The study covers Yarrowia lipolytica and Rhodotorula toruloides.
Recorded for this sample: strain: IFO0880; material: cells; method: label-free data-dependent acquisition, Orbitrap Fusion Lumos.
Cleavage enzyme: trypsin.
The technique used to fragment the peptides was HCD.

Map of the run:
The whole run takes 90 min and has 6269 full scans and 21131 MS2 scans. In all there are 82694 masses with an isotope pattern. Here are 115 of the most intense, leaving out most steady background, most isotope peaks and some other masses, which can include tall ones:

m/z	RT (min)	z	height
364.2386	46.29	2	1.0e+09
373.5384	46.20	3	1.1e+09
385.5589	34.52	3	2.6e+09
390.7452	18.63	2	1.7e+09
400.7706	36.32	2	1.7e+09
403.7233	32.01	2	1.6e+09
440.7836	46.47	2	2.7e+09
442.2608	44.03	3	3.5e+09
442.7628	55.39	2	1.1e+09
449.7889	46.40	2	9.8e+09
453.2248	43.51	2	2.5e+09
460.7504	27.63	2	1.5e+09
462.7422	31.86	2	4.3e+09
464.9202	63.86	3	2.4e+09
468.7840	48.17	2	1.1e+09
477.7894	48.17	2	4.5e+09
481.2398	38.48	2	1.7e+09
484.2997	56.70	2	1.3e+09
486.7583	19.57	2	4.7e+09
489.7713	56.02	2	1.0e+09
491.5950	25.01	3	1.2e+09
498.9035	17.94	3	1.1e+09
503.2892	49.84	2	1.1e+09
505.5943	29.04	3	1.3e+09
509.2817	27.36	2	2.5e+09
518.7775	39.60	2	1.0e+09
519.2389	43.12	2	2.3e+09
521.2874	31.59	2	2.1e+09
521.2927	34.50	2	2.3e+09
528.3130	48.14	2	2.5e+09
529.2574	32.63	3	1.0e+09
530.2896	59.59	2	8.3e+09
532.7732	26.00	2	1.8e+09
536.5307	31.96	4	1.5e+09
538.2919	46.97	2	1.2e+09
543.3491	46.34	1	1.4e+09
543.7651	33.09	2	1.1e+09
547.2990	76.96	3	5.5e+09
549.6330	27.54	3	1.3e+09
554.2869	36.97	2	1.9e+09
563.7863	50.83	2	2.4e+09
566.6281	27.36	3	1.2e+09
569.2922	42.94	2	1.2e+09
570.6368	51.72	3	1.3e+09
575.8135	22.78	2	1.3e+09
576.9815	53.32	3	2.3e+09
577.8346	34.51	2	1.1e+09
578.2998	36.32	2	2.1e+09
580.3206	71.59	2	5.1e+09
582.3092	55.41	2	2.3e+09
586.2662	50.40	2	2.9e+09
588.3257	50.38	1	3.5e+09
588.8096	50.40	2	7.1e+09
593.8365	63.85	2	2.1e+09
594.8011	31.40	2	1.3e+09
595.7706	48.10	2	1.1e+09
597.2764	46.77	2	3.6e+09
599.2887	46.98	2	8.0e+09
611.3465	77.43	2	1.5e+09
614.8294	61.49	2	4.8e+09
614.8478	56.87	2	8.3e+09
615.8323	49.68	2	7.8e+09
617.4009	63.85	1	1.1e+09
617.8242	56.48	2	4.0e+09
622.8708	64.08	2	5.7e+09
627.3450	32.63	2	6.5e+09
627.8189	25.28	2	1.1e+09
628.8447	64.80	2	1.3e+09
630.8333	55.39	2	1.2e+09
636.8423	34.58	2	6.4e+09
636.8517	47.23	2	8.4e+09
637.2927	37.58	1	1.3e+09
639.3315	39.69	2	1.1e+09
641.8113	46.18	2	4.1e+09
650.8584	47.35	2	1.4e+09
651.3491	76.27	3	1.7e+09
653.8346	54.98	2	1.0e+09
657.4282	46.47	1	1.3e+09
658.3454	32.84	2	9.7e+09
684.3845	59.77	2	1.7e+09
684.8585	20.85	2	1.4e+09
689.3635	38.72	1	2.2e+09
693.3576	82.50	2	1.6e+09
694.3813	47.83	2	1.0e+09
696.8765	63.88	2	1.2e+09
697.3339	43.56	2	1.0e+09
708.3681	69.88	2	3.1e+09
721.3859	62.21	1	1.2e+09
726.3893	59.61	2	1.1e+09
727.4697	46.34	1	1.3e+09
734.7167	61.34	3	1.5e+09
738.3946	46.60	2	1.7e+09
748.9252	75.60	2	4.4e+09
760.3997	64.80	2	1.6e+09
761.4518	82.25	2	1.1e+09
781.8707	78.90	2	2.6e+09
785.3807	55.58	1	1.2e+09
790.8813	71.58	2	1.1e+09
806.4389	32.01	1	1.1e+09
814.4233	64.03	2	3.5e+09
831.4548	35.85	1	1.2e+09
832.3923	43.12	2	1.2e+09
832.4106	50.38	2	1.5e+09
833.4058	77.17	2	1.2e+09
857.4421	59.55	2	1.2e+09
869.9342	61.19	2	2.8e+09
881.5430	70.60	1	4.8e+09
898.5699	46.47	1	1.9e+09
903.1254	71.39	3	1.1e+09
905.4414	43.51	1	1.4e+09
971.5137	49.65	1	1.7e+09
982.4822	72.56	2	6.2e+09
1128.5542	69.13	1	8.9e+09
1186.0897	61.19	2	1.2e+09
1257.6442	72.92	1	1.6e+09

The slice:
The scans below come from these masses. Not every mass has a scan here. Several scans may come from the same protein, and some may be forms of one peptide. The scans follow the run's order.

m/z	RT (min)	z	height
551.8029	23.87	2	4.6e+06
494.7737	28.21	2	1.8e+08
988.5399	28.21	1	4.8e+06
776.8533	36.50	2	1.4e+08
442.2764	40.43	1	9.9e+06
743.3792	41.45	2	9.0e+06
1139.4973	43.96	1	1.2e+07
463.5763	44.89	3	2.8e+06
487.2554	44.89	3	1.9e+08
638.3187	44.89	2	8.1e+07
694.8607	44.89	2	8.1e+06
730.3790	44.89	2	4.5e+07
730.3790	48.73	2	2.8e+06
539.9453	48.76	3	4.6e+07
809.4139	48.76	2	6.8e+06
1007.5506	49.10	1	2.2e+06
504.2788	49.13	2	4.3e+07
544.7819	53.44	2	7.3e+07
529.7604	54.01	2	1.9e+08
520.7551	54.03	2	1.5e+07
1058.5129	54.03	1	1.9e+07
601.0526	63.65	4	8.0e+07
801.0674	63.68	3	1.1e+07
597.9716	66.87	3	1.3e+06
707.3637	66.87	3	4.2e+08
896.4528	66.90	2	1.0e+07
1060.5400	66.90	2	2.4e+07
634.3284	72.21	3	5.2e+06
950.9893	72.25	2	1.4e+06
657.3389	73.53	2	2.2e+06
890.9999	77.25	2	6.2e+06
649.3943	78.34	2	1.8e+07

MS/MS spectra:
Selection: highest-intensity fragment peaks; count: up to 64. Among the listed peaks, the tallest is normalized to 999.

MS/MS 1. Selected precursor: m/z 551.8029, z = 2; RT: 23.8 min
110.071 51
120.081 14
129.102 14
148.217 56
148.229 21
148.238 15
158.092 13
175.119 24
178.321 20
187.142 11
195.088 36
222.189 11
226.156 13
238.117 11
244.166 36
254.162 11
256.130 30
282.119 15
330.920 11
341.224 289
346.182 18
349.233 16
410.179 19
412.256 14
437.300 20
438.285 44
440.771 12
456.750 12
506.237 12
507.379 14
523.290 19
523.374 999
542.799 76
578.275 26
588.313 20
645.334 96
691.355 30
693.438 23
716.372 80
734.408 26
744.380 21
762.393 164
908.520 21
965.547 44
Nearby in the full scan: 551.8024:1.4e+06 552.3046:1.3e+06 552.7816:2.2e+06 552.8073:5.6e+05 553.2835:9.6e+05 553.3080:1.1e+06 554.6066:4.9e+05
Peak annotations: H immonium = 110.071; y1-H2O = 129.102; b2 = 195.088; y2-H2O = 226.156; y2 = 244.166; b3 = 282.119; y3 = 341.224; b7 2+ = 346.182; b4 = 410.179; y4 = 412.256; p-H2O 2+ = 542.799; b6 = 578.275; b7 = 691.355; y7 = 693.438; b8-H2O = 744.380; b8 = 762.393; y9 = 908.520; y10 = 965.547
Top candidate: HGSQPALAPPK 99%

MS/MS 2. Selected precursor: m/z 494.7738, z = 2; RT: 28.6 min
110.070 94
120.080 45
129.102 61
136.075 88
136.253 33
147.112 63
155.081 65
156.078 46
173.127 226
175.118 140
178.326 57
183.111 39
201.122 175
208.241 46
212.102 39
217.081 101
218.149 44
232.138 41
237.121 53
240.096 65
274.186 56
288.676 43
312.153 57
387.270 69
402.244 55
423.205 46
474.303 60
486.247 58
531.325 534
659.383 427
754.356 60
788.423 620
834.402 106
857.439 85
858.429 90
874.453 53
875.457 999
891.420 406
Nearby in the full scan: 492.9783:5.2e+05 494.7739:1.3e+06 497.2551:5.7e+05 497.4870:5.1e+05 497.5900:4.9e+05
Peak annotations: a2 = 173.127; y1 = 175.118; b2-H2O = 183.111; b2 = 201.122; int. SE = 217.081; y2 = 274.186; b3-H2O = 312.153; y3 = 387.270; y4 = 474.303; y5 = 531.325; y6 = 659.383; y7 = 788.423; y8-H2O = 857.439; y8-NH3 = 858.429; y8 = 875.457
Top candidate: ISEQGSLVR 99%

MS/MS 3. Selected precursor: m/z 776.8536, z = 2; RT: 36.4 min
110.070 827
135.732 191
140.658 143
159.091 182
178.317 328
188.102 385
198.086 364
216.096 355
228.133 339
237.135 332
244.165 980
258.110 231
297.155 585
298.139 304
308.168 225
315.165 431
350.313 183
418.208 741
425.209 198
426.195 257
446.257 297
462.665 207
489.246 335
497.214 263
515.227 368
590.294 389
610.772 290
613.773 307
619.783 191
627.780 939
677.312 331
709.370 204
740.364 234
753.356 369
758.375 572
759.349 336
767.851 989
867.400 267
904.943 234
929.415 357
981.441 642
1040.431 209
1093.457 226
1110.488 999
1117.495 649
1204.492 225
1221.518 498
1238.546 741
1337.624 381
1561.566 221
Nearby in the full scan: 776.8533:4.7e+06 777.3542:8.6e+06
Peak annotations: H immonium = 110.070; a2 = 188.102; b2-H2O = 198.086; b2 = 216.096; int. VQ = 228.133; int. HV = 237.135; int. QE = 258.110; b3-H2O = 297.155; b3-NH3 = 298.139; b3 = 315.165; y3 = 418.208; b4-H2O = 425.209; b4-NH3 = 426.195; y4 = 489.246; y5 = 590.294; y10-H2O 2+ = 610.772; y10 2+ = 619.783; b11-H2O 2+ = 627.780; b12-H2O 2+ = 677.312; y6 = 753.356; p-H2O 2+ = 767.851; y7 = 867.400; y8 = 981.441; y9-NH3 = 1093.457; y9 = 1110.488; b10-H2O = 1117.495; y10-NH3 = 1221.518; y10 = 1238.546; y11 = 1337.624
Top candidate: QSVQENNYTAHVY 99%

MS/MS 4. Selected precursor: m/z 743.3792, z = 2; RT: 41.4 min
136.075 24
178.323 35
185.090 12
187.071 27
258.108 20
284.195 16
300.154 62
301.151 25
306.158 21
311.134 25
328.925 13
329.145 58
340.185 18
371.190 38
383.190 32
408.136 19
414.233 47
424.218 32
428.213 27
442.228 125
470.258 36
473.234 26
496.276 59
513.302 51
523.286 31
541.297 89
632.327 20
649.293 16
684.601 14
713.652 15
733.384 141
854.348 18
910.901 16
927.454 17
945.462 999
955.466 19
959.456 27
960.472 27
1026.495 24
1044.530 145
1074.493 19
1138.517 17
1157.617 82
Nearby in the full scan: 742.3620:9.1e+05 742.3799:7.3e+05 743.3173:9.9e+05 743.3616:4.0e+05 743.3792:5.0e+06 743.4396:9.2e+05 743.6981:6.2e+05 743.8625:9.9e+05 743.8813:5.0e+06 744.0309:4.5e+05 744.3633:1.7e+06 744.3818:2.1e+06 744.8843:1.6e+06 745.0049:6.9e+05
Peak annotations: int. GE = 187.071; int. AGE = 258.108; int. GEL = 300.154; a4 = 301.151; b4-H2O = 311.134; b4 = 329.145; int. AGEL = 371.190; a5 = 414.233; b5-H2O = 424.218; b5 = 442.228; y9 2+ = 473.234; a6 = 513.302; b6-H2O = 523.286; b6 = 541.297; y7 = 733.384; y9-H2O = 927.454; y9 = 945.462; y10 = 1044.530; y11 = 1157.617
Top candidate: AAGELVPDTPTSTAR 90%

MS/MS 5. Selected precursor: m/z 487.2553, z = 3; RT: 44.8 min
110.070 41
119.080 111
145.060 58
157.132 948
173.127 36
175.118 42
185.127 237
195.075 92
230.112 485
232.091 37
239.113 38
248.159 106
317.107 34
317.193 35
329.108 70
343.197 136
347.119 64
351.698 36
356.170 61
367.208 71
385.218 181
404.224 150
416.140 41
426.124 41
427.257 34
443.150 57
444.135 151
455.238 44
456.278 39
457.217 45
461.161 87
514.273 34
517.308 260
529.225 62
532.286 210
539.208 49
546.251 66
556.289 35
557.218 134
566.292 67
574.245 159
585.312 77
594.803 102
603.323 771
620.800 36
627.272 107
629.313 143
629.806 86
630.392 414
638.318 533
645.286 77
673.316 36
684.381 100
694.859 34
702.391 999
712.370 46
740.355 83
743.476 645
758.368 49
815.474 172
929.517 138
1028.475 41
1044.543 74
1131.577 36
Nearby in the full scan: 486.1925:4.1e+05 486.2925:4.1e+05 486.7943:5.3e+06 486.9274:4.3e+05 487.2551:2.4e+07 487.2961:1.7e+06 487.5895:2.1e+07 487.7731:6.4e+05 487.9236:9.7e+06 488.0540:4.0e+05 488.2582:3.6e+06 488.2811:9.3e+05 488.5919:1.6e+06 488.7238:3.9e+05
Peak annotations: H immonium = 110.070; int. SG = 145.060; a2 = 157.132; b2 = 185.127; int. SGS = 232.091; int. HT = 239.113; y2 = 248.159; int. SDN = 317.107; int. SGSD = 347.119; y6 2+ = 351.698; int. AFH = 356.170; y3-H2O = 367.208; y3 = 385.218; int. VAFH = 455.238; int. AFHT = 457.217; y4-H2O = 514.273; y4 = 532.286; y10 2+ = 566.292; y5-H2O = 585.312; y11 2+ = 594.803; y5 = 603.323; b7-H2O = 627.272; y12-H2O 2+ = 629.313; y12-NH3 2+ = 629.806; y12 2+ = 638.318; b7 = 645.286; y6-H2O = 684.381; y13 2+ = 694.859; y6 = 702.391; b8-H2O = 740.355; b8 = 758.368; y7 = 815.474; y8 = 929.517; y9 = 1044.543; y10 = 1131.577
Top candidate: ALSGSDNIVAFHTK 99%

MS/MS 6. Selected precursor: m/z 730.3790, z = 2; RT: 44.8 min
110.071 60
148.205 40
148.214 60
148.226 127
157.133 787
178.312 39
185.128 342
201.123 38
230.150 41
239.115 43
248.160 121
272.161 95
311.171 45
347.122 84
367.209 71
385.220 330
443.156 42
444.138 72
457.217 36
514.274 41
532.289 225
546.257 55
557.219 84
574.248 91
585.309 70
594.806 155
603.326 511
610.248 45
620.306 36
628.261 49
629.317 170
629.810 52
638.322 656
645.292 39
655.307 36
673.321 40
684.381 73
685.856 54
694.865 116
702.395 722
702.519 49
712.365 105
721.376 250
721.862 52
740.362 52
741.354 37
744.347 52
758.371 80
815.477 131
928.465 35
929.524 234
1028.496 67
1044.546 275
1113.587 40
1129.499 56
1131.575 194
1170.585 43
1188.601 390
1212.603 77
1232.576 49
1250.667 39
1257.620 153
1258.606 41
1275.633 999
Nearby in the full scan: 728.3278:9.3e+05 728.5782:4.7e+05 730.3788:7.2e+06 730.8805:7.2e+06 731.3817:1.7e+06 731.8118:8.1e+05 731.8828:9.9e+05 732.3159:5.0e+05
The same neutral mass as scan 5, in a different charge state and at about the same time. Shared peaks include that scan's y6, y7, y8, y9, y10, y11 2+, y12 2+ and y13 2+.
Peak annotations: H immonium = 110.071; a2 = 157.133; b2 = 185.128; int. LS = 201.123; y2-H2O = 230.150; int. HT = 239.115; y2 = 248.160; b3 = 272.161; b4-H2O = 311.171; int. SGSD = 347.122; y3-H2O = 367.209; y3 = 385.220; int. AFHT = 457.217; y4-H2O = 514.274; y4 = 532.289; y5-H2O = 585.309; y11 2+ = 594.806; y5 = 603.326; b7-NH3 = 628.261; y12-H2O 2+ = 629.317; y12-NH3 2+ = 629.810; y12 2+ = 638.322; b7 = 645.292; y6-H2O = 684.381; y13-H2O 2+ = 685.856; y13 2+ = 694.865; y6 = 702.395; p-H2O 2+ = 721.376; p-NH3 2+ = 721.862; b8-H2O = 740.362; b8 = 758.371; y7 = 815.477; b10 = 928.465; y8 = 929.524; y9 = 1044.546; y10 = 1131.575; y11-H2O = 1170.585; y11 = 1188.601; b12 = 1212.603; y12-H2O = 1257.620; y12-NH3 = 1258.606; y12 = 1275.633
Top candidate: ALSGSDNIVAFHTK 99%

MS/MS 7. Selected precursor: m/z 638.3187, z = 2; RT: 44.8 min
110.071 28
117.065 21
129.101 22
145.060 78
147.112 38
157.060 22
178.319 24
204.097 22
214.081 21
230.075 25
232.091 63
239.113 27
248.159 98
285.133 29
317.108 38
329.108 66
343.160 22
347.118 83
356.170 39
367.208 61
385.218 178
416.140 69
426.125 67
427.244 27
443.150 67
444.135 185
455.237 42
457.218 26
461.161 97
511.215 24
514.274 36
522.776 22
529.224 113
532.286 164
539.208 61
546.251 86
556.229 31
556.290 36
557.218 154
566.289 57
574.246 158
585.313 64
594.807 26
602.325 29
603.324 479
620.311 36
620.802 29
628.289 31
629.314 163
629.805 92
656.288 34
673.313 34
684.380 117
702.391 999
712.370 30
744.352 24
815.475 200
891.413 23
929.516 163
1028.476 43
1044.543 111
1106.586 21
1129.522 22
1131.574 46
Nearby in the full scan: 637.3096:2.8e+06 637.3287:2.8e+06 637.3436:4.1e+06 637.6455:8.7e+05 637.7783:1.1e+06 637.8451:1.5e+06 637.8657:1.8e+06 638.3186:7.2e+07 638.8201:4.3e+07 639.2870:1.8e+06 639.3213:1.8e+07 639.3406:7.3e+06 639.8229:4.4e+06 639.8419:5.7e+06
Compared with scan 6, the neutral mass is about 184.12 Da lighter. The two peak together, so the shorter may have broken off the longer in the ion source. Recurring here: scan 6's y4, y5, y6, y7, y8, y9, y10 and y11 2+. Moved by the same mass: scan 6's b7 to 461.161 (b5 here), b8 to 574.246 (b6 here), b10 to 744.352 (b8 here), b12 to 1028.476 (b10 here).
Peak annotations: H immonium = 110.071; a2 = 117.065; y1-H2O = 129.101; b2 = 145.060; y1 = 147.112; a3 = 204.097; b3-H2O = 214.081; int. DN = 230.075; b3 = 232.091; int. HT = 239.113; y2 = 248.159; int. FH = 285.133; int. SDN = 317.108; b4-H2O = 329.108; int. DNI = 343.160; b4 = 347.118; int. AFH = 356.170; y3-H2O = 367.208; y3 = 385.218; b5-H2O = 443.150; b5-NH3 = 444.135; int. VAFH = 455.237; int. AFHT = 457.218; b5 = 461.161; y4-H2O = 514.274; y9 2+ = 522.776; y4 = 532.286; a6 = 546.251; b6-H2O = 556.229; b6-NH3 = 557.218; y10 2+ = 566.289; b6 = 574.246; y5-H2O = 585.313; y11 2+ = 594.807; y5 = 603.324; p-H2O 2+ = 629.314; p-NH3 2+ = 629.805; b7-NH3 = 656.288; b7 = 673.313; y6-H2O = 684.380; y6 = 702.391; b8 = 744.352; y7 = 815.475; b9 = 891.413; y8 = 929.516; b10 = 1028.476; y9 = 1044.543; b11 = 1129.522; y10 = 1131.574
Top candidate: SGSDNIVAFHTK 99%

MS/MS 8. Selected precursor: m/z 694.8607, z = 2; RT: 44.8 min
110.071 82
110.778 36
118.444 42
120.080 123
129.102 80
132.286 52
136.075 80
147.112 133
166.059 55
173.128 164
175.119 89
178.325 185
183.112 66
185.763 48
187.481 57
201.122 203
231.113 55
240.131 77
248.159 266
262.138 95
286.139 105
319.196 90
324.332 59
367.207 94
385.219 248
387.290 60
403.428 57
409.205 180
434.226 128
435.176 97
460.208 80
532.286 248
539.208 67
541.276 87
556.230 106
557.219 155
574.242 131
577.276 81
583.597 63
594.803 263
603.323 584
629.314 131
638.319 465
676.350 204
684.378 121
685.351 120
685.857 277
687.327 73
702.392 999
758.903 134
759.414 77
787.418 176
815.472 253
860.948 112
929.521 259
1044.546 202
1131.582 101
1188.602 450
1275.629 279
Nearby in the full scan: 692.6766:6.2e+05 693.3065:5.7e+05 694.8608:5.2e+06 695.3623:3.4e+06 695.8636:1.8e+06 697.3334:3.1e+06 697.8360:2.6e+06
Relative to scan 6, this peptide measures about 71.04 Da lighter. The two peak together, so the shorter may have broken off the longer in the ion source. Shared peaks include that scan's y7, y8, y9, y10, y11, y11 2+, y12 and y12 2+. Shifted by that mass: scan 6's b3 to 201.122 (b2 here), b7 to 574.242 (b6 here), b8 to 687.327 (b7 here).
Peak annotations: H immonium = 110.071; F immonium = 120.080; y1-H2O = 129.102; y1 = 147.112; a2 = 173.128; b2-H2O = 183.112; b2 = 201.122; b3-H2O = 240.131; y2 = 248.159; y3-H2O = 367.207; y3 = 385.219; b5 = 460.208; y4 = 532.286; b6-H2O = 556.230; b6-NH3 = 557.219; b6 = 574.242; y11 2+ = 594.803; y5 = 603.323; y12-H2O 2+ = 629.314; y12 2+ = 638.319; y6-H2O = 684.378; p-H2O 2+ = 685.857; b7 = 687.327; y6 = 702.392; y7 = 815.472; y8 = 929.521; y9 = 1044.546; y10 = 1131.582; y11 = 1188.602; y12 = 1275.629
Top candidate: LSGSDNIVAFHTK 99%

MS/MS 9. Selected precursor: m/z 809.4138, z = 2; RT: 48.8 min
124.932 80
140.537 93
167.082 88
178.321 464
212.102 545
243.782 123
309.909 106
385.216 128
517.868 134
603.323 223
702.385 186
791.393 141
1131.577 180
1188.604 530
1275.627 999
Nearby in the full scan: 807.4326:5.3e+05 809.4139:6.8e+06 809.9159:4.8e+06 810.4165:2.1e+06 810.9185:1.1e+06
Relative to scan 5, the neutral mass is about 158.07 Da heavier. Recurring here: that scan's y3, y5, y6 and y10.
Peak annotations: b3-H2O = 212.102; y3 = 385.216; y5 = 603.323; y6 = 702.385; y10 = 1131.577; y11 = 1188.604; y12 = 1275.627
Top candidate: ASALSGSDNIVAFHTK 90%

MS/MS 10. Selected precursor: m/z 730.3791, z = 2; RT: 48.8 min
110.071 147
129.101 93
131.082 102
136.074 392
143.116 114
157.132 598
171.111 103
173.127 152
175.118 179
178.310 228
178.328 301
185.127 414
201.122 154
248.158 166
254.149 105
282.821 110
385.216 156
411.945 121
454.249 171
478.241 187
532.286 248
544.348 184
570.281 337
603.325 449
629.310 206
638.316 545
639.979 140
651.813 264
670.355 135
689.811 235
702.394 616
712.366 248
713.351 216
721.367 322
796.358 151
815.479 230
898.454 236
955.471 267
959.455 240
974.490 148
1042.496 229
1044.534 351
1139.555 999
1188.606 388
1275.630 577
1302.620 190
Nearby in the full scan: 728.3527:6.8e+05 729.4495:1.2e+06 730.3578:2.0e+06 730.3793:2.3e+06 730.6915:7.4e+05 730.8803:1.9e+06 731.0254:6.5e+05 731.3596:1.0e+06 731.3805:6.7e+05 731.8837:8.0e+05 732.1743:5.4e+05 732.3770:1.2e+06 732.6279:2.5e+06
The same precursor as scan 6, but 4 min later. The peaks in common include that scan's y4, y5, y6, y7, y9, y11, y12 and y12 2+.
Peak annotations: H immonium = 110.071; y1-H2O = 129.101; int. VA-CO = 143.116; a2 = 157.132; int. VA = 171.111; int. LS-CO = 173.127; b2 = 185.127; int. LS = 201.122; y2 = 248.158; b3-H2O = 254.149; y3 = 385.216; y4 = 532.286; y5 = 603.325; y12-H2O 2+ = 629.310; y12 2+ = 638.316; y6 = 702.394; p-H2O 2+ = 721.367; y7 = 815.479; y9 = 1044.534; y11 = 1188.606; y12 = 1275.630
Top candidate: ALSGSDNIVAFHTK 99%

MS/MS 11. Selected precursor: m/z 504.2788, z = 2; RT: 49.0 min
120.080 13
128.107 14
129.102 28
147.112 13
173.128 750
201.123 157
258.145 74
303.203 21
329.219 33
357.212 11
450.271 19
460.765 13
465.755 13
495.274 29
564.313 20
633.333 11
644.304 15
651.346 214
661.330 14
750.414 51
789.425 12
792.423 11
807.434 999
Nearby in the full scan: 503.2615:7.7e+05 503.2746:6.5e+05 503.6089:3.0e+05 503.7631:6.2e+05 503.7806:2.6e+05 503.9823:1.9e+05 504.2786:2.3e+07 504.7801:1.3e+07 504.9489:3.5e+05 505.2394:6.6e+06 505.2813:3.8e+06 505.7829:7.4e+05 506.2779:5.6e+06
Peak annotations: F immonium = 120.080; y1-H2O = 129.102; y1 = 147.112; a2 = 173.128; b2 = 201.123; b3 = 258.145; y3 = 303.203; a4 = 329.219; b4 = 357.212; y4 = 450.271; y9 2+ = 460.765; p-H2O 2+ = 495.274; y5 = 564.313; y6-H2O = 633.333; y6 = 651.346; y7 = 750.414; y8-H2O = 789.425; y8 = 807.434
Top candidate: SIGVSNFGVK 99%

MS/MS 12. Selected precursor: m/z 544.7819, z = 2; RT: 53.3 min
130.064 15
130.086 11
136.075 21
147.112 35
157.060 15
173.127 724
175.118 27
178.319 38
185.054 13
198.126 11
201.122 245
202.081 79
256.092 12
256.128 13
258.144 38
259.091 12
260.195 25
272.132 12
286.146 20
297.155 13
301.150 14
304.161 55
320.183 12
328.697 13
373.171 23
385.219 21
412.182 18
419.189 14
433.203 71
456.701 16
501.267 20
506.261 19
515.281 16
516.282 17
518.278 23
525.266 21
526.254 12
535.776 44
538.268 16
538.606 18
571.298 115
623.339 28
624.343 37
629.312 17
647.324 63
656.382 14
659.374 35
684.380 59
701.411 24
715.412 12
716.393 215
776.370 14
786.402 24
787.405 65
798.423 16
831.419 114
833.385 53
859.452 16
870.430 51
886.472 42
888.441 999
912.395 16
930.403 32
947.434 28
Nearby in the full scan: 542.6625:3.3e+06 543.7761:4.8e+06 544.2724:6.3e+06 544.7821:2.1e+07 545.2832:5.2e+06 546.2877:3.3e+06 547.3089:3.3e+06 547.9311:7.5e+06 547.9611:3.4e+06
Peak annotations: a2 = 173.127; y1 = 175.118; b2 = 201.122; b3 = 258.144; int. EE = 259.091; y2 = 304.161; b4 = 373.171; b5-H2O = 412.182; y3 = 433.203; y9 2+ = 501.267; b6-H2O = 525.266; p-H2O 2+ = 535.776; y5 = 659.374; y6 = 716.393; y7 = 831.419; y8-H2O = 870.430; y8 = 888.441
Top candidate: SLGDGLLEER 99%

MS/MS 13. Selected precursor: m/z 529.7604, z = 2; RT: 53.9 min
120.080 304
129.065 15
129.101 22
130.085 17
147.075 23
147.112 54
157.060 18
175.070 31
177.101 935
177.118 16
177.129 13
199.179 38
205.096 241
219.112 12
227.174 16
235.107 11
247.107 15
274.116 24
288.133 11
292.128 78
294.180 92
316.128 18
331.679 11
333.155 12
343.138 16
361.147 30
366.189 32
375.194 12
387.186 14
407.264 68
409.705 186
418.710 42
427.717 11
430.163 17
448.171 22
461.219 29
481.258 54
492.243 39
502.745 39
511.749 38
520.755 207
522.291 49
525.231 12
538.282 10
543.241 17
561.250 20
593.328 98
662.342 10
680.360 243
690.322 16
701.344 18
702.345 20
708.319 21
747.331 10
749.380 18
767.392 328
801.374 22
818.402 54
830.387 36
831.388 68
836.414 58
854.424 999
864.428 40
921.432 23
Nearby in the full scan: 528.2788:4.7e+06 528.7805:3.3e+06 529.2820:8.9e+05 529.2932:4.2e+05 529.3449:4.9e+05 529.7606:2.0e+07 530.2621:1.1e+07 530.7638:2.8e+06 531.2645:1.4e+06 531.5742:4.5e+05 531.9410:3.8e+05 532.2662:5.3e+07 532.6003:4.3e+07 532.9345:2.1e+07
Peak annotations: F immonium = 120.080; y1-H2O = 129.101; y1-NH3 = 130.085; int. SS-CO = 147.075; y1 = 147.112; int. SS-H2O = 157.060; int. SS = 175.070; a2 = 177.101; b2 = 205.096; int. FS = 235.107; b3-H2O = 274.116; b3 = 292.128; y2 = 294.180; y6-H2O 2+ = 331.679; b4-H2O = 361.147; y7-H2O 2+ = 375.194; int. SADL = 387.186; y3 = 407.264; y8-H2O 2+ = 418.710; y8 2+ = 427.717; y9-H2O 2+ = 492.243; p-H2O 2+ = 520.755; y4 = 522.291; y5 = 593.328; y6 = 680.360; b8-H2O = 747.331; y7-H2O = 749.380; y7 = 767.392; y8-H2O = 836.414; y8 = 854.424
Top candidate: GFSSSADLFK 95%

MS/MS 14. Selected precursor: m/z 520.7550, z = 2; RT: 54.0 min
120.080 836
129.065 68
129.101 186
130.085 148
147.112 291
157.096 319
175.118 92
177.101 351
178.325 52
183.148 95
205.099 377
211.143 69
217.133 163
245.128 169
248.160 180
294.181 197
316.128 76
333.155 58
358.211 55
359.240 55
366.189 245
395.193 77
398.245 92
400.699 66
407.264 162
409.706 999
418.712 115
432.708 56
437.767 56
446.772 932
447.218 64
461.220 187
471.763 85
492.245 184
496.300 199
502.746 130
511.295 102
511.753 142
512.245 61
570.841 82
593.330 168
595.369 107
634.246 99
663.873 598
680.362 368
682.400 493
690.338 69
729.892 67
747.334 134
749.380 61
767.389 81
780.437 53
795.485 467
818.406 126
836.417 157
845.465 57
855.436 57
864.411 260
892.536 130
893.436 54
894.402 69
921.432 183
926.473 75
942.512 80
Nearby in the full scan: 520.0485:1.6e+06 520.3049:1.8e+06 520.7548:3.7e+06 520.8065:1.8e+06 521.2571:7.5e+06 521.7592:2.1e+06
Compared with scan 13, this peptide measures about 18.01 Da lighter. The peaks in common include that scan's b2, y1, y2, y3, y5, y6 and y7. Shifted by that mass, divided by the ion's charge: scan 13's y8 to 836.417, y8 2+ to 418.712.
Peak annotations: F immonium = 120.080; y1-H2O = 129.101; y1-NH3 = 130.085; y1 = 147.112; a2 = 177.101; b2 = 205.099; y2 = 294.181; y3 = 407.264; y8-H2O 2+ = 409.706; y8 2+ = 418.712; y9 2+ = 492.245; p-H2O 2+ = 511.753; p-NH3 2+ = 512.245; y5 = 593.330; b7 = 634.246; y6 = 680.362; b8 = 747.334; y7-H2O = 749.380; y7 = 767.389; y8-H2O = 818.406; y8 = 836.417; b9 = 894.402
Top candidate: GFS[-18.0106]SSADLFK 75%; or GFSS[-18.0106]SADLFK 15%

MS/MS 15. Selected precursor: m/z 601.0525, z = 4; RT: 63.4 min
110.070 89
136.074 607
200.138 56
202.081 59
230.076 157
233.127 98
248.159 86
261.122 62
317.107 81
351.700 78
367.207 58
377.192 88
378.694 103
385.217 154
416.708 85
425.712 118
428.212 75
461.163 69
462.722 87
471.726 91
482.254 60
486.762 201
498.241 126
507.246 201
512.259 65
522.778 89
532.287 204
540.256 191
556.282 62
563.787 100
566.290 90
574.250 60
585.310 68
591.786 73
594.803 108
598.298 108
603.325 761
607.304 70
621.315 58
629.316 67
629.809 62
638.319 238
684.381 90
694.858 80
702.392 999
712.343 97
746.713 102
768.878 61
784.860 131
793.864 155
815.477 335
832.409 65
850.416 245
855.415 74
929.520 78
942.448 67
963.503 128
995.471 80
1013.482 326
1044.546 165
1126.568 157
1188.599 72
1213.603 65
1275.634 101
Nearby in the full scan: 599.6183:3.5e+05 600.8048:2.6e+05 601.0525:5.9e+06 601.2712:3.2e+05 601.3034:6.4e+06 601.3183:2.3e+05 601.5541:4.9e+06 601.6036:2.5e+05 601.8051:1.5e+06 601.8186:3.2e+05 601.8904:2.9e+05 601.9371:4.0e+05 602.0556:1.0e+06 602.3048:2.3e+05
Against scan 9, this peptide measures about 783.37 Da heavier. Recurring here: that scan's y3, y5, y6, y11 and y12.
Peak annotations: H immonium = 110.070; Y immonium = 136.074; int. DN-CO = 202.081; int. DN = 230.076; a2 = 233.127; y2 = 248.159; b2 = 261.122; int. SDN = 317.107; y6 2+ = 351.700; y3-H2O = 367.207; int. PAAH = 377.192; y3 = 385.217; b8 2+ = 428.212; b9-H2O 2+ = 462.722; b9 2+ = 471.726; b10-H2O 2+ = 498.241; b10 2+ = 507.246; a5 = 512.259; y9 2+ = 522.778; y4 = 532.287; b5 = 540.256; b11 2+ = 563.787; y10 2+ = 566.290; y5-H2O = 585.310; y11 2+ = 594.803; b12-H2O 2+ = 598.298; y5 = 603.325; b12 2+ = 607.304; y18 3+ = 621.315; y12-H2O 2+ = 629.316; y12-NH3 2+ = 629.809; y12 2+ = 638.319; y6-H2O = 684.381; y13 2+ = 694.858; y6 = 702.392; y22 3+ = 746.713; b16-H2O 2+ = 784.860; b16 2+ = 793.864; y7 = 815.477; b8 = 855.415; y8 = 929.520; b9 = 942.448; b10-H2O = 995.471; b10 = 1013.482; y9 = 1044.546; b11 = 1126.568; y11 = 1188.599; b12 = 1213.603; y12 = 1275.634
Top candidate: YPAAHPFASALSGSDNIVAFHTK 99%

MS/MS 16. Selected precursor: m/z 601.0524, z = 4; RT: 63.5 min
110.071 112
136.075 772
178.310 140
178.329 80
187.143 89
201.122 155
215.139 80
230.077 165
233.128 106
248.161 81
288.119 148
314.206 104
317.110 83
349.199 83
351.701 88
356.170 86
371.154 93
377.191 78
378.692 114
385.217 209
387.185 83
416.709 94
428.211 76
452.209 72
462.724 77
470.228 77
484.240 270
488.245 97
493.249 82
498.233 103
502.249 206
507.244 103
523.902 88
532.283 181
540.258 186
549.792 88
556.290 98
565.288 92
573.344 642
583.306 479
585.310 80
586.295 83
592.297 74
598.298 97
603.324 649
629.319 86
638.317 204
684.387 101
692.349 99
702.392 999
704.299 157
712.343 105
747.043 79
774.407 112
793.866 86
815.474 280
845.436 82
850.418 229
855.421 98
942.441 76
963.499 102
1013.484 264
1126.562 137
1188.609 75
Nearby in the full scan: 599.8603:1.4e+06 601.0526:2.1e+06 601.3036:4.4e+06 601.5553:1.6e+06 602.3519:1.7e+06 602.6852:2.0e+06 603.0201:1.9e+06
Same precursor as scan 15 and at about the same time. Shared peaks include that scan's y3, y4, y5, y6, y6 2+, y7, y11 and y12 2+.
Peak annotations: H immonium = 110.071; Y immonium = 136.075; int. LS = 201.122; int. DN = 230.077; a2 = 233.128; y2 = 248.161; int. SDN = 317.110; y6 2+ = 351.701; int. AFH = 356.170; int. PAAH = 377.191; y3 = 385.217; b8 2+ = 428.211; b9-H2O 2+ = 462.724; b10-H2O 2+ = 498.233; b10 2+ = 507.244; y4 = 532.283; b5 = 540.258; y5-H2O = 585.310; y5-NH3 = 586.295; b12-H2O 2+ = 598.298; y5 = 603.324; y12-H2O 2+ = 629.319; y12 2+ = 638.317; y6-H2O = 684.387; y6 = 702.392; b16 2+ = 793.866; y7 = 815.474; b17 2+ = 850.418; b8 = 855.421; b9 = 942.441; b10 = 1013.484; b11 = 1126.562; y11 = 1188.609
Top candidate: YPAAHPFASALSGSDNIVAFHTK 99%

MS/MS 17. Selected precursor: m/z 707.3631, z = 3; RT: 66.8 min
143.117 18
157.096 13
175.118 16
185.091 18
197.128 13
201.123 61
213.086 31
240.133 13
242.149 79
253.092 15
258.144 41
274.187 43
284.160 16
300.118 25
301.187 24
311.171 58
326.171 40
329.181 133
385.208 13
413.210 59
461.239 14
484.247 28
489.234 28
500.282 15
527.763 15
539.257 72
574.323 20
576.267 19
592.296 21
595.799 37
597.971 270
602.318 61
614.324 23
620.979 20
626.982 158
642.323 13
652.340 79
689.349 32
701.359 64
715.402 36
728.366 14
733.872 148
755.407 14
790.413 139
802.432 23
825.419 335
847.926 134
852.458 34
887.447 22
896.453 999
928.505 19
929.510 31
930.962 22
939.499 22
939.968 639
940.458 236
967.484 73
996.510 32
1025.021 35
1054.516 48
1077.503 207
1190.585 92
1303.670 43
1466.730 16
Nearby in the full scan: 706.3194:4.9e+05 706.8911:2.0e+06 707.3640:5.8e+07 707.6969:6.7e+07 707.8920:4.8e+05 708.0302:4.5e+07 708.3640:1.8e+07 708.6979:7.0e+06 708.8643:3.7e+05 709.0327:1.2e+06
Peak annotations: int. SP-CO = 157.096; y1 = 175.118; int. SP = 185.091; int. IS = 201.123; int. PD = 213.086; int. GIS-H2O = 240.133; b3 = 242.149; int. HD = 253.092; int. GIS = 258.144; y2 = 274.187; int. SPD = 300.118; a4 = 301.187; b4-H2O = 311.171; int. PDL = 326.171; b4 = 329.181; y8 2+ = 413.210; int. PDLY = 489.234; y4 = 500.282; y10 2+ = 539.257; y11 2+ = 595.799; int. PDLYL = 602.318; y6 = 614.324; y17 3+ = 626.982; y12 2+ = 652.340; p-H2O 3+ = 701.359; int. PDLYLI = 715.402; y7 = 728.366; y13 2+ = 733.872; y14 2+ = 790.413; y8 = 825.419; y15 2+ = 847.926; y16-H2O 2+ = 887.447; y16 2+ = 896.453; y17-H2O 2+ = 930.962; y17 2+ = 939.968; y18 2+ = 996.510; y19 2+ = 1025.021; y10 = 1077.503; y11 = 1190.585; y12 = 1303.670; y13 = 1466.730
Top candidate: AGISPDLYLIHDPNGGPEVR 99%

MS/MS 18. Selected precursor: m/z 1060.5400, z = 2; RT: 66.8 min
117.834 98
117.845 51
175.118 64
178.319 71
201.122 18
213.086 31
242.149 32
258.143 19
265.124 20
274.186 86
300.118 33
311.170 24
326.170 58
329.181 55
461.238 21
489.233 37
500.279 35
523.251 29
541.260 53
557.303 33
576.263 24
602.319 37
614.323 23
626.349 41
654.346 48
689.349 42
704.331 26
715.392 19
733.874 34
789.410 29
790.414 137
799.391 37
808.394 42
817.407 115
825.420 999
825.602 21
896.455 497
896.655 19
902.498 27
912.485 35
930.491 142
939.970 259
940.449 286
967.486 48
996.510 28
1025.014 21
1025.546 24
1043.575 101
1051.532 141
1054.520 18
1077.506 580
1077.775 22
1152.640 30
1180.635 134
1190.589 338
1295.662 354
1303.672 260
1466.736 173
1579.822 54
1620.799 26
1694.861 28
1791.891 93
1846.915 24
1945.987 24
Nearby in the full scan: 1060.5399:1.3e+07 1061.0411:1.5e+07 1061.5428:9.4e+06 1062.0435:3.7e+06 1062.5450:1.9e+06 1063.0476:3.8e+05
Same neutral mass as scan 17, at another charge and at about the same time. Recurring here: scan 17's y12, y13, y13 2+, y14 2+, y16 2+, y17 2+, y18 2+ and y19 2+.
Peak annotations: y1 = 175.118; int. IS = 201.122; int. PD = 213.086; b3 = 242.149; int. GIS = 258.143; y2 = 274.186; int. SPD = 300.118; b4-H2O = 311.170; int. PDL = 326.170; b4 = 329.181; int. PDLY = 489.233; y4 = 500.279; b6-H2O = 523.251; b6 = 541.260; y5 = 557.303; int. PDLYL = 602.319; y6 = 614.323; a7 = 626.349; b7 = 654.346; y13 2+ = 733.874; a8 = 789.410; y14 2+ = 790.414; b8-H2O = 799.391; y8-NH3 = 808.394; b8 = 817.407; y8 = 825.420; y16 2+ = 896.455; a9 = 902.498; b9-H2O = 912.485; b9 = 930.491; y17 2+ = 939.970; y9 = 940.449; y18 2+ = 996.510; y19 2+ = 1025.014; b10 = 1043.575; p-H2O 2+ = 1051.532; y10 = 1077.506; a11 = 1152.640; b11 = 1180.635; y11 = 1190.589; b12 = 1295.662; y12 = 1303.672; y13 = 1466.736; y14 = 1579.822; b16 = 1620.799; y15 = 1694.861; y16 = 1791.891
Top candidate: AGISPDLYLIHDPNGGPEVR 99%

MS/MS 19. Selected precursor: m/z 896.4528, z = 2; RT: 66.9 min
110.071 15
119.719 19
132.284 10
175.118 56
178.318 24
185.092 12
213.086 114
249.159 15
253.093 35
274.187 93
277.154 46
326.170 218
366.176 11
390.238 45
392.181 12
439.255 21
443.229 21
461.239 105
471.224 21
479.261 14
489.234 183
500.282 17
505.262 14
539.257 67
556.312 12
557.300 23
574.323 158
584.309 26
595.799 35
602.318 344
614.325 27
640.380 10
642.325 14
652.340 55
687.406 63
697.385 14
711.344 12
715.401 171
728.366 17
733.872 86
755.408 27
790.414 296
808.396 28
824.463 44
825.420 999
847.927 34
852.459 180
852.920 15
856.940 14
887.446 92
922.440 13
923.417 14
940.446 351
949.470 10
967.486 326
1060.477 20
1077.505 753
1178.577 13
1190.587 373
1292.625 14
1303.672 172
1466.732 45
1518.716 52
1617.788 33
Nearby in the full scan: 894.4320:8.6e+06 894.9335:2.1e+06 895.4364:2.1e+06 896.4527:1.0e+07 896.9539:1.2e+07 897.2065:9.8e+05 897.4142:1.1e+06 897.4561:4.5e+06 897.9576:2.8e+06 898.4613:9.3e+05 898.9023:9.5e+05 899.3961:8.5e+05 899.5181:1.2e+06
Compared with scan 18, the neutral mass is about 328.17 Da lighter. The two peak together, so the shorter may have broken off the longer in the ion source. The peaks in common include scan 18's y8, y9, y10, y11, y12, y13, y13 2+ and y14 2+. Moved by the same mass: that scan's b6 to 213.086 (b2 here), b7 to 326.170 (b3 here), b8 to 489.234 (b4 here), b9 to 602.318 (b5 here), b10 to 715.401 (b6 here).
Peak annotations: H immonium = 110.071; y1 = 175.118; a2 = 185.092; b2 = 213.086; int. LY-CO = 249.159; int. HD = 253.093; y2 = 274.187; int. LY = 277.154; b3 = 326.170; int. IHD = 366.176; int. LYL = 390.238; int. DLY = 392.181; a4 = 461.239; b4-H2O = 471.224; int. LIHD = 479.261; b4 = 489.234; y4 = 500.282; int. DLYL = 505.262; y10 2+ = 539.257; y5 = 557.300; a5 = 574.323; b5-H2O = 584.309; y11 2+ = 595.799; b5 = 602.318; y6 = 614.325; y12 2+ = 652.340; a6 = 687.406; b6-H2O = 697.385; y7-NH3 = 711.344; b6 = 715.401; y7 = 728.366; y13 2+ = 733.872; y14 2+ = 790.414; y8-NH3 = 808.396; a7 = 824.463; y8 = 825.420; y15 2+ = 847.927; b7 = 852.459; p-H2O 2+ = 887.446; y9-H2O = 922.440; y9-NH3 = 923.417; y9 = 940.446; b8-H2O = 949.470; b8 = 967.486; y10-NH3 = 1060.477; y10 = 1077.505; b10 = 1178.577; y11 = 1190.587; b12 = 1292.625; y12 = 1303.672; y13 = 1466.732; b14 = 1518.716; b15 = 1617.788
Top candidate: PDLYLIHDPNGGPEVR 99%

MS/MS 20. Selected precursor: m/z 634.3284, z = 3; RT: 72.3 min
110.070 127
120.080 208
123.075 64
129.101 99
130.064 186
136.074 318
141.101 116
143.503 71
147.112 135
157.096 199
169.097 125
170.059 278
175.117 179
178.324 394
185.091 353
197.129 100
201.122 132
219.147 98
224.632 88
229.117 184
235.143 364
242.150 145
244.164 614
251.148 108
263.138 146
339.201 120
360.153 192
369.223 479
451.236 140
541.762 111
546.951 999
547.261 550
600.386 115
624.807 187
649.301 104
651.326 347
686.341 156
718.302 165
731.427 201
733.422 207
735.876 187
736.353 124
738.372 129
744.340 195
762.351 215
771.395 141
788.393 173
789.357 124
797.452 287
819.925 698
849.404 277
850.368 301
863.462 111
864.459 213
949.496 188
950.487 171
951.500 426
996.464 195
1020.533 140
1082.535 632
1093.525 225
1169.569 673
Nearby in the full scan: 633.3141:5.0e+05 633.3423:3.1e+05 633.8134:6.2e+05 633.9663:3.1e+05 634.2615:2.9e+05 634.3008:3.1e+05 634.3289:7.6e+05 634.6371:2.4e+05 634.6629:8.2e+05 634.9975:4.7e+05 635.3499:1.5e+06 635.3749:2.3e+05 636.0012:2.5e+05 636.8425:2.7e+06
Peak annotations: H immonium = 110.070; F immonium = 120.080; Y immonium = 136.074; y1 = 175.117; a2 = 235.143; b2 = 263.138; y7 2+ = 451.236; y14 3+ = 546.951; y5 = 651.326; y11 2+ = 686.341; y12 2+ = 735.876; y13 2+ = 771.395; y14 2+ = 819.925
Top candidate: YVPAVNQIDLHPFMTR 99%

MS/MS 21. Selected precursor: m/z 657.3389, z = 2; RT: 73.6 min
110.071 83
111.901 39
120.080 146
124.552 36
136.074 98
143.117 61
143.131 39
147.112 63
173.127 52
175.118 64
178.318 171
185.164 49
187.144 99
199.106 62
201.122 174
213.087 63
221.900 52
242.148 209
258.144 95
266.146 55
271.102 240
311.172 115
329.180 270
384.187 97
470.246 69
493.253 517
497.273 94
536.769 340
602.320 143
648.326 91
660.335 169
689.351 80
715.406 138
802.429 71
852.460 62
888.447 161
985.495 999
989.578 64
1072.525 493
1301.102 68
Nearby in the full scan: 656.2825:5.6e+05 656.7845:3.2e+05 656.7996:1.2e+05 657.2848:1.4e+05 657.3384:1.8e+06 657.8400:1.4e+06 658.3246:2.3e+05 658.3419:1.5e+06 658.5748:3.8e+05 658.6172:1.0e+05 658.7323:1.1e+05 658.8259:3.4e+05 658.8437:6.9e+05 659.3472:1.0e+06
Compared with scan 18, this peptide measures about 806.40 Da lighter. Shared peaks include that scan's b3 and b4. Moved by the same mass: scan 18's y10 to 271.102 (y2 here), y11 to 384.187 (y3 here), y12 to 497.273 (y4 here), y13 to 660.335 (y5 here), y15 to 888.447 (y7 here).
Peak annotations: H immonium = 110.071; Y immonium = 136.074; int. IS-CO = 173.127; int. IS = 201.122; int. PD = 213.087; b3 = 242.148; int. GIS = 258.144; y2 = 271.102; b4-H2O = 311.172; b4 = 329.180; y3 = 384.187; y8 2+ = 493.253; y4 = 497.273; y9 2+ = 536.769; int. PDLYL = 602.320; p-H2O 2+ = 648.326; y5 = 660.335; int. PDLYLI = 715.406; y7 = 888.447; y8 = 985.495; y9 = 1072.525
Top candidate: AGISPDLYLIHD 99%

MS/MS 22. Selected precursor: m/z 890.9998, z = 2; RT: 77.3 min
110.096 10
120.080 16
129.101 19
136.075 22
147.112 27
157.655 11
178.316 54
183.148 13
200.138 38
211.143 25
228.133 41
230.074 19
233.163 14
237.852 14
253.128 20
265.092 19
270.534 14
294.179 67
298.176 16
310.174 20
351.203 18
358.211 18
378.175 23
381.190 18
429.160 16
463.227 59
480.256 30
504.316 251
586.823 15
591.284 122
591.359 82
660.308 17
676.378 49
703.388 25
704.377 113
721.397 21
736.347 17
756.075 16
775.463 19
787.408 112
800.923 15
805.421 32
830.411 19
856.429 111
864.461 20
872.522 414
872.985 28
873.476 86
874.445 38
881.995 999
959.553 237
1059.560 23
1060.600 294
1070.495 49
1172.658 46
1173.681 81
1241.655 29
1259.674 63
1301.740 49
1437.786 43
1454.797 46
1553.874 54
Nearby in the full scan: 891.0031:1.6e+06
Peak annotations: F immonium = 120.080; y1-H2O = 129.101; y1 = 147.112; int. PL-CO = 183.148; a2 = 200.138; int. PL = 211.143; b2 = 228.133; int. VH[+15.9949] = 253.128; y2 = 294.179; int. LSP = 298.176; b3-NH3 = 310.174; int. PLF = 358.211; int. VH[+15.9949]Q = 381.190; b4-NH3 = 463.227; b4 = 480.256; y4 = 504.316; b11-H2O 2+ = 586.823; b5-NH3 = 591.284; b6-H2O = 703.388; b6-NH3 = 704.377; b6 = 721.397; y7 = 775.463; b7-NH3 = 805.421; y8 = 872.522; p-H2O 2+ = 881.995; y9 = 959.553; b10-H2O = 1059.560; y10 = 1060.600; y11 = 1173.681; b12-H2O = 1259.674; y12 = 1301.740; y13 = 1454.797; y14 = 1553.874
Top candidate: QVVH[+15.9949]QLTSPALSPLFK 90%

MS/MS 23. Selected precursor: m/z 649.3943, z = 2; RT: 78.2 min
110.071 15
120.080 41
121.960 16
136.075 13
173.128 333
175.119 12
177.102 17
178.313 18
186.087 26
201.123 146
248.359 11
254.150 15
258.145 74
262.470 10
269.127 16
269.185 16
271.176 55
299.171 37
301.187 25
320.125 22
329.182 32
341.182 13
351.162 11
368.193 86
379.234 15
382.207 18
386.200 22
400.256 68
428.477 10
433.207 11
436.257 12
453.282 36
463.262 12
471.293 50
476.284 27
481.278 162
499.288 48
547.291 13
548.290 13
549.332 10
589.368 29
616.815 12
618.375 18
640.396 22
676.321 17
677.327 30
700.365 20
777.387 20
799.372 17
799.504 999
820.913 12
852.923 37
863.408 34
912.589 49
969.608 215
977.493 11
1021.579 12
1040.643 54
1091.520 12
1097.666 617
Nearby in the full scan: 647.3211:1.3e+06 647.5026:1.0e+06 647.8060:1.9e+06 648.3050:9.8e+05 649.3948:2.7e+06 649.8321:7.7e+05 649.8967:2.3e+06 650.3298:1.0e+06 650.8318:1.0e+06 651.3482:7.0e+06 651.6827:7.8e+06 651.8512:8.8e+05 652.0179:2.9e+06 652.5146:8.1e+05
Peak annotations: a2 = 173.128; y1 = 175.119; int. GAG = 186.087; b2 = 201.123; b3 = 258.145; y2-NH3 = 271.176; int. GAGL = 299.171; a4 = 301.187; b4 = 329.182; b5-H2O = 368.193; b5 = 386.200; y7 2+ = 400.256; a6 = 471.293; y4 = 476.284; b6-H2O = 481.278; b6 = 499.288; y11 2+ = 549.332; y5 = 589.368; p-H2O 2+ = 640.396; y7 = 799.504; y8 = 912.589; y9 = 969.608; y10 = 1040.643; y11 = 1097.666
Top candidate: TVGAGLPIISTLR 99%

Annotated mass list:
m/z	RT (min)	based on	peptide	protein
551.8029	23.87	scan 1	HGSQPALAPPK	BY PROTMAP: gi|342320560|gb|EGU12500.1| Proteophosphoglycan ppg4 [Rhodotorula glutinis ATCC 204091] (A0A0K3CGV6)
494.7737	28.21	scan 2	ISEQGSLVR	histidine--tRNA ligase (A0A2T0AHM0)
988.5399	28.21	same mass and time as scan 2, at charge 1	ISEQGSLVR	histidine--tRNA ligase (A0A2T0AHM0)
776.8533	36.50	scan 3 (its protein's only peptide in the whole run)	QSVQENNYTAHVY	Synaptobrevin homolog YKT6 (A0A511KFJ4) (rests on one peptide)
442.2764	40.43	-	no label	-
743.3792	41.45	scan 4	AAGELVPDTPTSTAR	BY PROTMAP: gi|342320560|gb|EGU12500.1| Proteophosphoglycan ppg4 [Rhodotorula glutinis ATCC 204091] (A0A0K3CGV6)
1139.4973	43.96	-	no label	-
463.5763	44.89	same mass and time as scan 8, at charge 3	LSGSDNIVAFHTK	Homoserine dehydrogenase (A0A0K3CD65)
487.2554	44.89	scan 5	ALSGSDNIVAFHTK	Homoserine dehydrogenase (A0A0K3CD65)
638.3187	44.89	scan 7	SGSDNIVAFHTK	Homoserine dehydrogenase (A0A0K3CD65)
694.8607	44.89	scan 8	LSGSDNIVAFHTK	Homoserine dehydrogenase (A0A0K3CD65)
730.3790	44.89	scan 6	ALSGSDNIVAFHTK	Homoserine dehydrogenase (A0A0K3CD65)
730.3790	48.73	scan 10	ALSGSDNIVAFHTK	Homoserine dehydrogenase (A0A0K3CD65)
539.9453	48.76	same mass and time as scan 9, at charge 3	ASALSGSDNIVAFHTK	Homoserine dehydrogenase (A0A0K3CD65)
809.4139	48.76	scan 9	ASALSGSDNIVAFHTK	Homoserine dehydrogenase (A0A0K3CD65)
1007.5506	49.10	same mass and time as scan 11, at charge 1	SIGVSNFGVK	NADP-dependent oxidoreductase domain-containing protein (A0A2T0AB09)
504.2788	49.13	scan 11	SIGVSNFGVK	NADP-dependent oxidoreductase domain-containing protein (A0A2T0AB09)
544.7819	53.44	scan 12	SLGDGLLEER	histidine--tRNA ligase (A0A2T0AHM0)
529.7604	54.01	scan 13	GFSSSADLFK	Homoserine dehydrogenase (A0A0K3CD65)
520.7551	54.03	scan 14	GFS[-18.0106]SSADLFK (site uncertain)	Homoserine dehydrogenase (A0A0K3CD65)
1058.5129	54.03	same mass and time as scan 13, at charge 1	GFSSSADLFK	Homoserine dehydrogenase (A0A0K3CD65)
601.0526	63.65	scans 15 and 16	YPAAHPFASALSGSDNIVAFHTK	Homoserine dehydrogenase (A0A0K3CD65)
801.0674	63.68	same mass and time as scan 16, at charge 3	YPAAHPFASALSGSDNIVAFHTK	Homoserine dehydrogenase (A0A0K3CD65)
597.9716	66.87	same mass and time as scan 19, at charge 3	PDLYLIHDPNGGPEVR	NADP-dependent oxidoreductase domain-containing protein (A0A2T0AB09)
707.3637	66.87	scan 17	AGISPDLYLIHDPNGGPEVR	NADP-dependent oxidoreductase domain-containing protein (A0A2T0AB09)
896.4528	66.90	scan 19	PDLYLIHDPNGGPEVR	NADP-dependent oxidoreductase domain-containing protein (A0A2T0AB09)
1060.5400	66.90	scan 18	AGISPDLYLIHDPNGGPEVR	NADP-dependent oxidoreductase domain-containing protein (A0A2T0AB09)
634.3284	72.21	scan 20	YVPAVNQIDLHPFMTR	NADP-dependent oxidoreductase domain-containing protein (A0A2T0AB09)
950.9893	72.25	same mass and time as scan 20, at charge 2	YVPAVNQIDLHPFMTR	NADP-dependent oxidoreductase domain-containing protein (A0A2T0AB09)
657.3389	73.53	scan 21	AGISPDLYLIHD	NADP-dependent oxidoreductase domain-containing protein (A0A2T0AB09)
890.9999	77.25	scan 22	QVVH[+15.9949]QLTSPALSPLFK	Homoserine dehydrogenase (A0A0K3CD65)
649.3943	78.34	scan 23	TVGAGLPIISTLR	Homoserine dehydrogenase (A0A0K3CD65)

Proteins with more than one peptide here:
- Scans 1 and 4: 2 peptides of BY PROTMAP: gi|342320560|gb|EGU12500.1| Proteophosphoglycan ppg4 [Rhodotorula glutinis ATCC 204091] (FGENESH: predicted gene_7.58, A0A0K3CGV6). These scans cover residues 2-16 and 123-133 of its 1448 residues.
- Scans 2 and 12: 2 peptides of histidine--tRNA ligase (AAT19DRAFT_8575, A0A2T0AHM0). These scans cover residues 36-44 and 487-496 of its 582 residues.
- Scans 5, 6, 7, 8, 9, 10, 13, 14, 15, 16, 22 and 23: 8 peptides of Homoserine dehydrogenase (FGENESH: predicted gene_2.156, A0A0K3CD65). These scans cover residues 153-168, 270-279, 298-310 and 471-493 of its 533 residues.
- Scans 11, 17, 18, 19, 20 and 21: 5 peptides of NADP-dependent oxidoreductase domain-containing protein (AAT19DRAFT_14213, A0A2T0AB09). These scans cover residues 134-153, 171-180 and 192-207 of its 310 residues.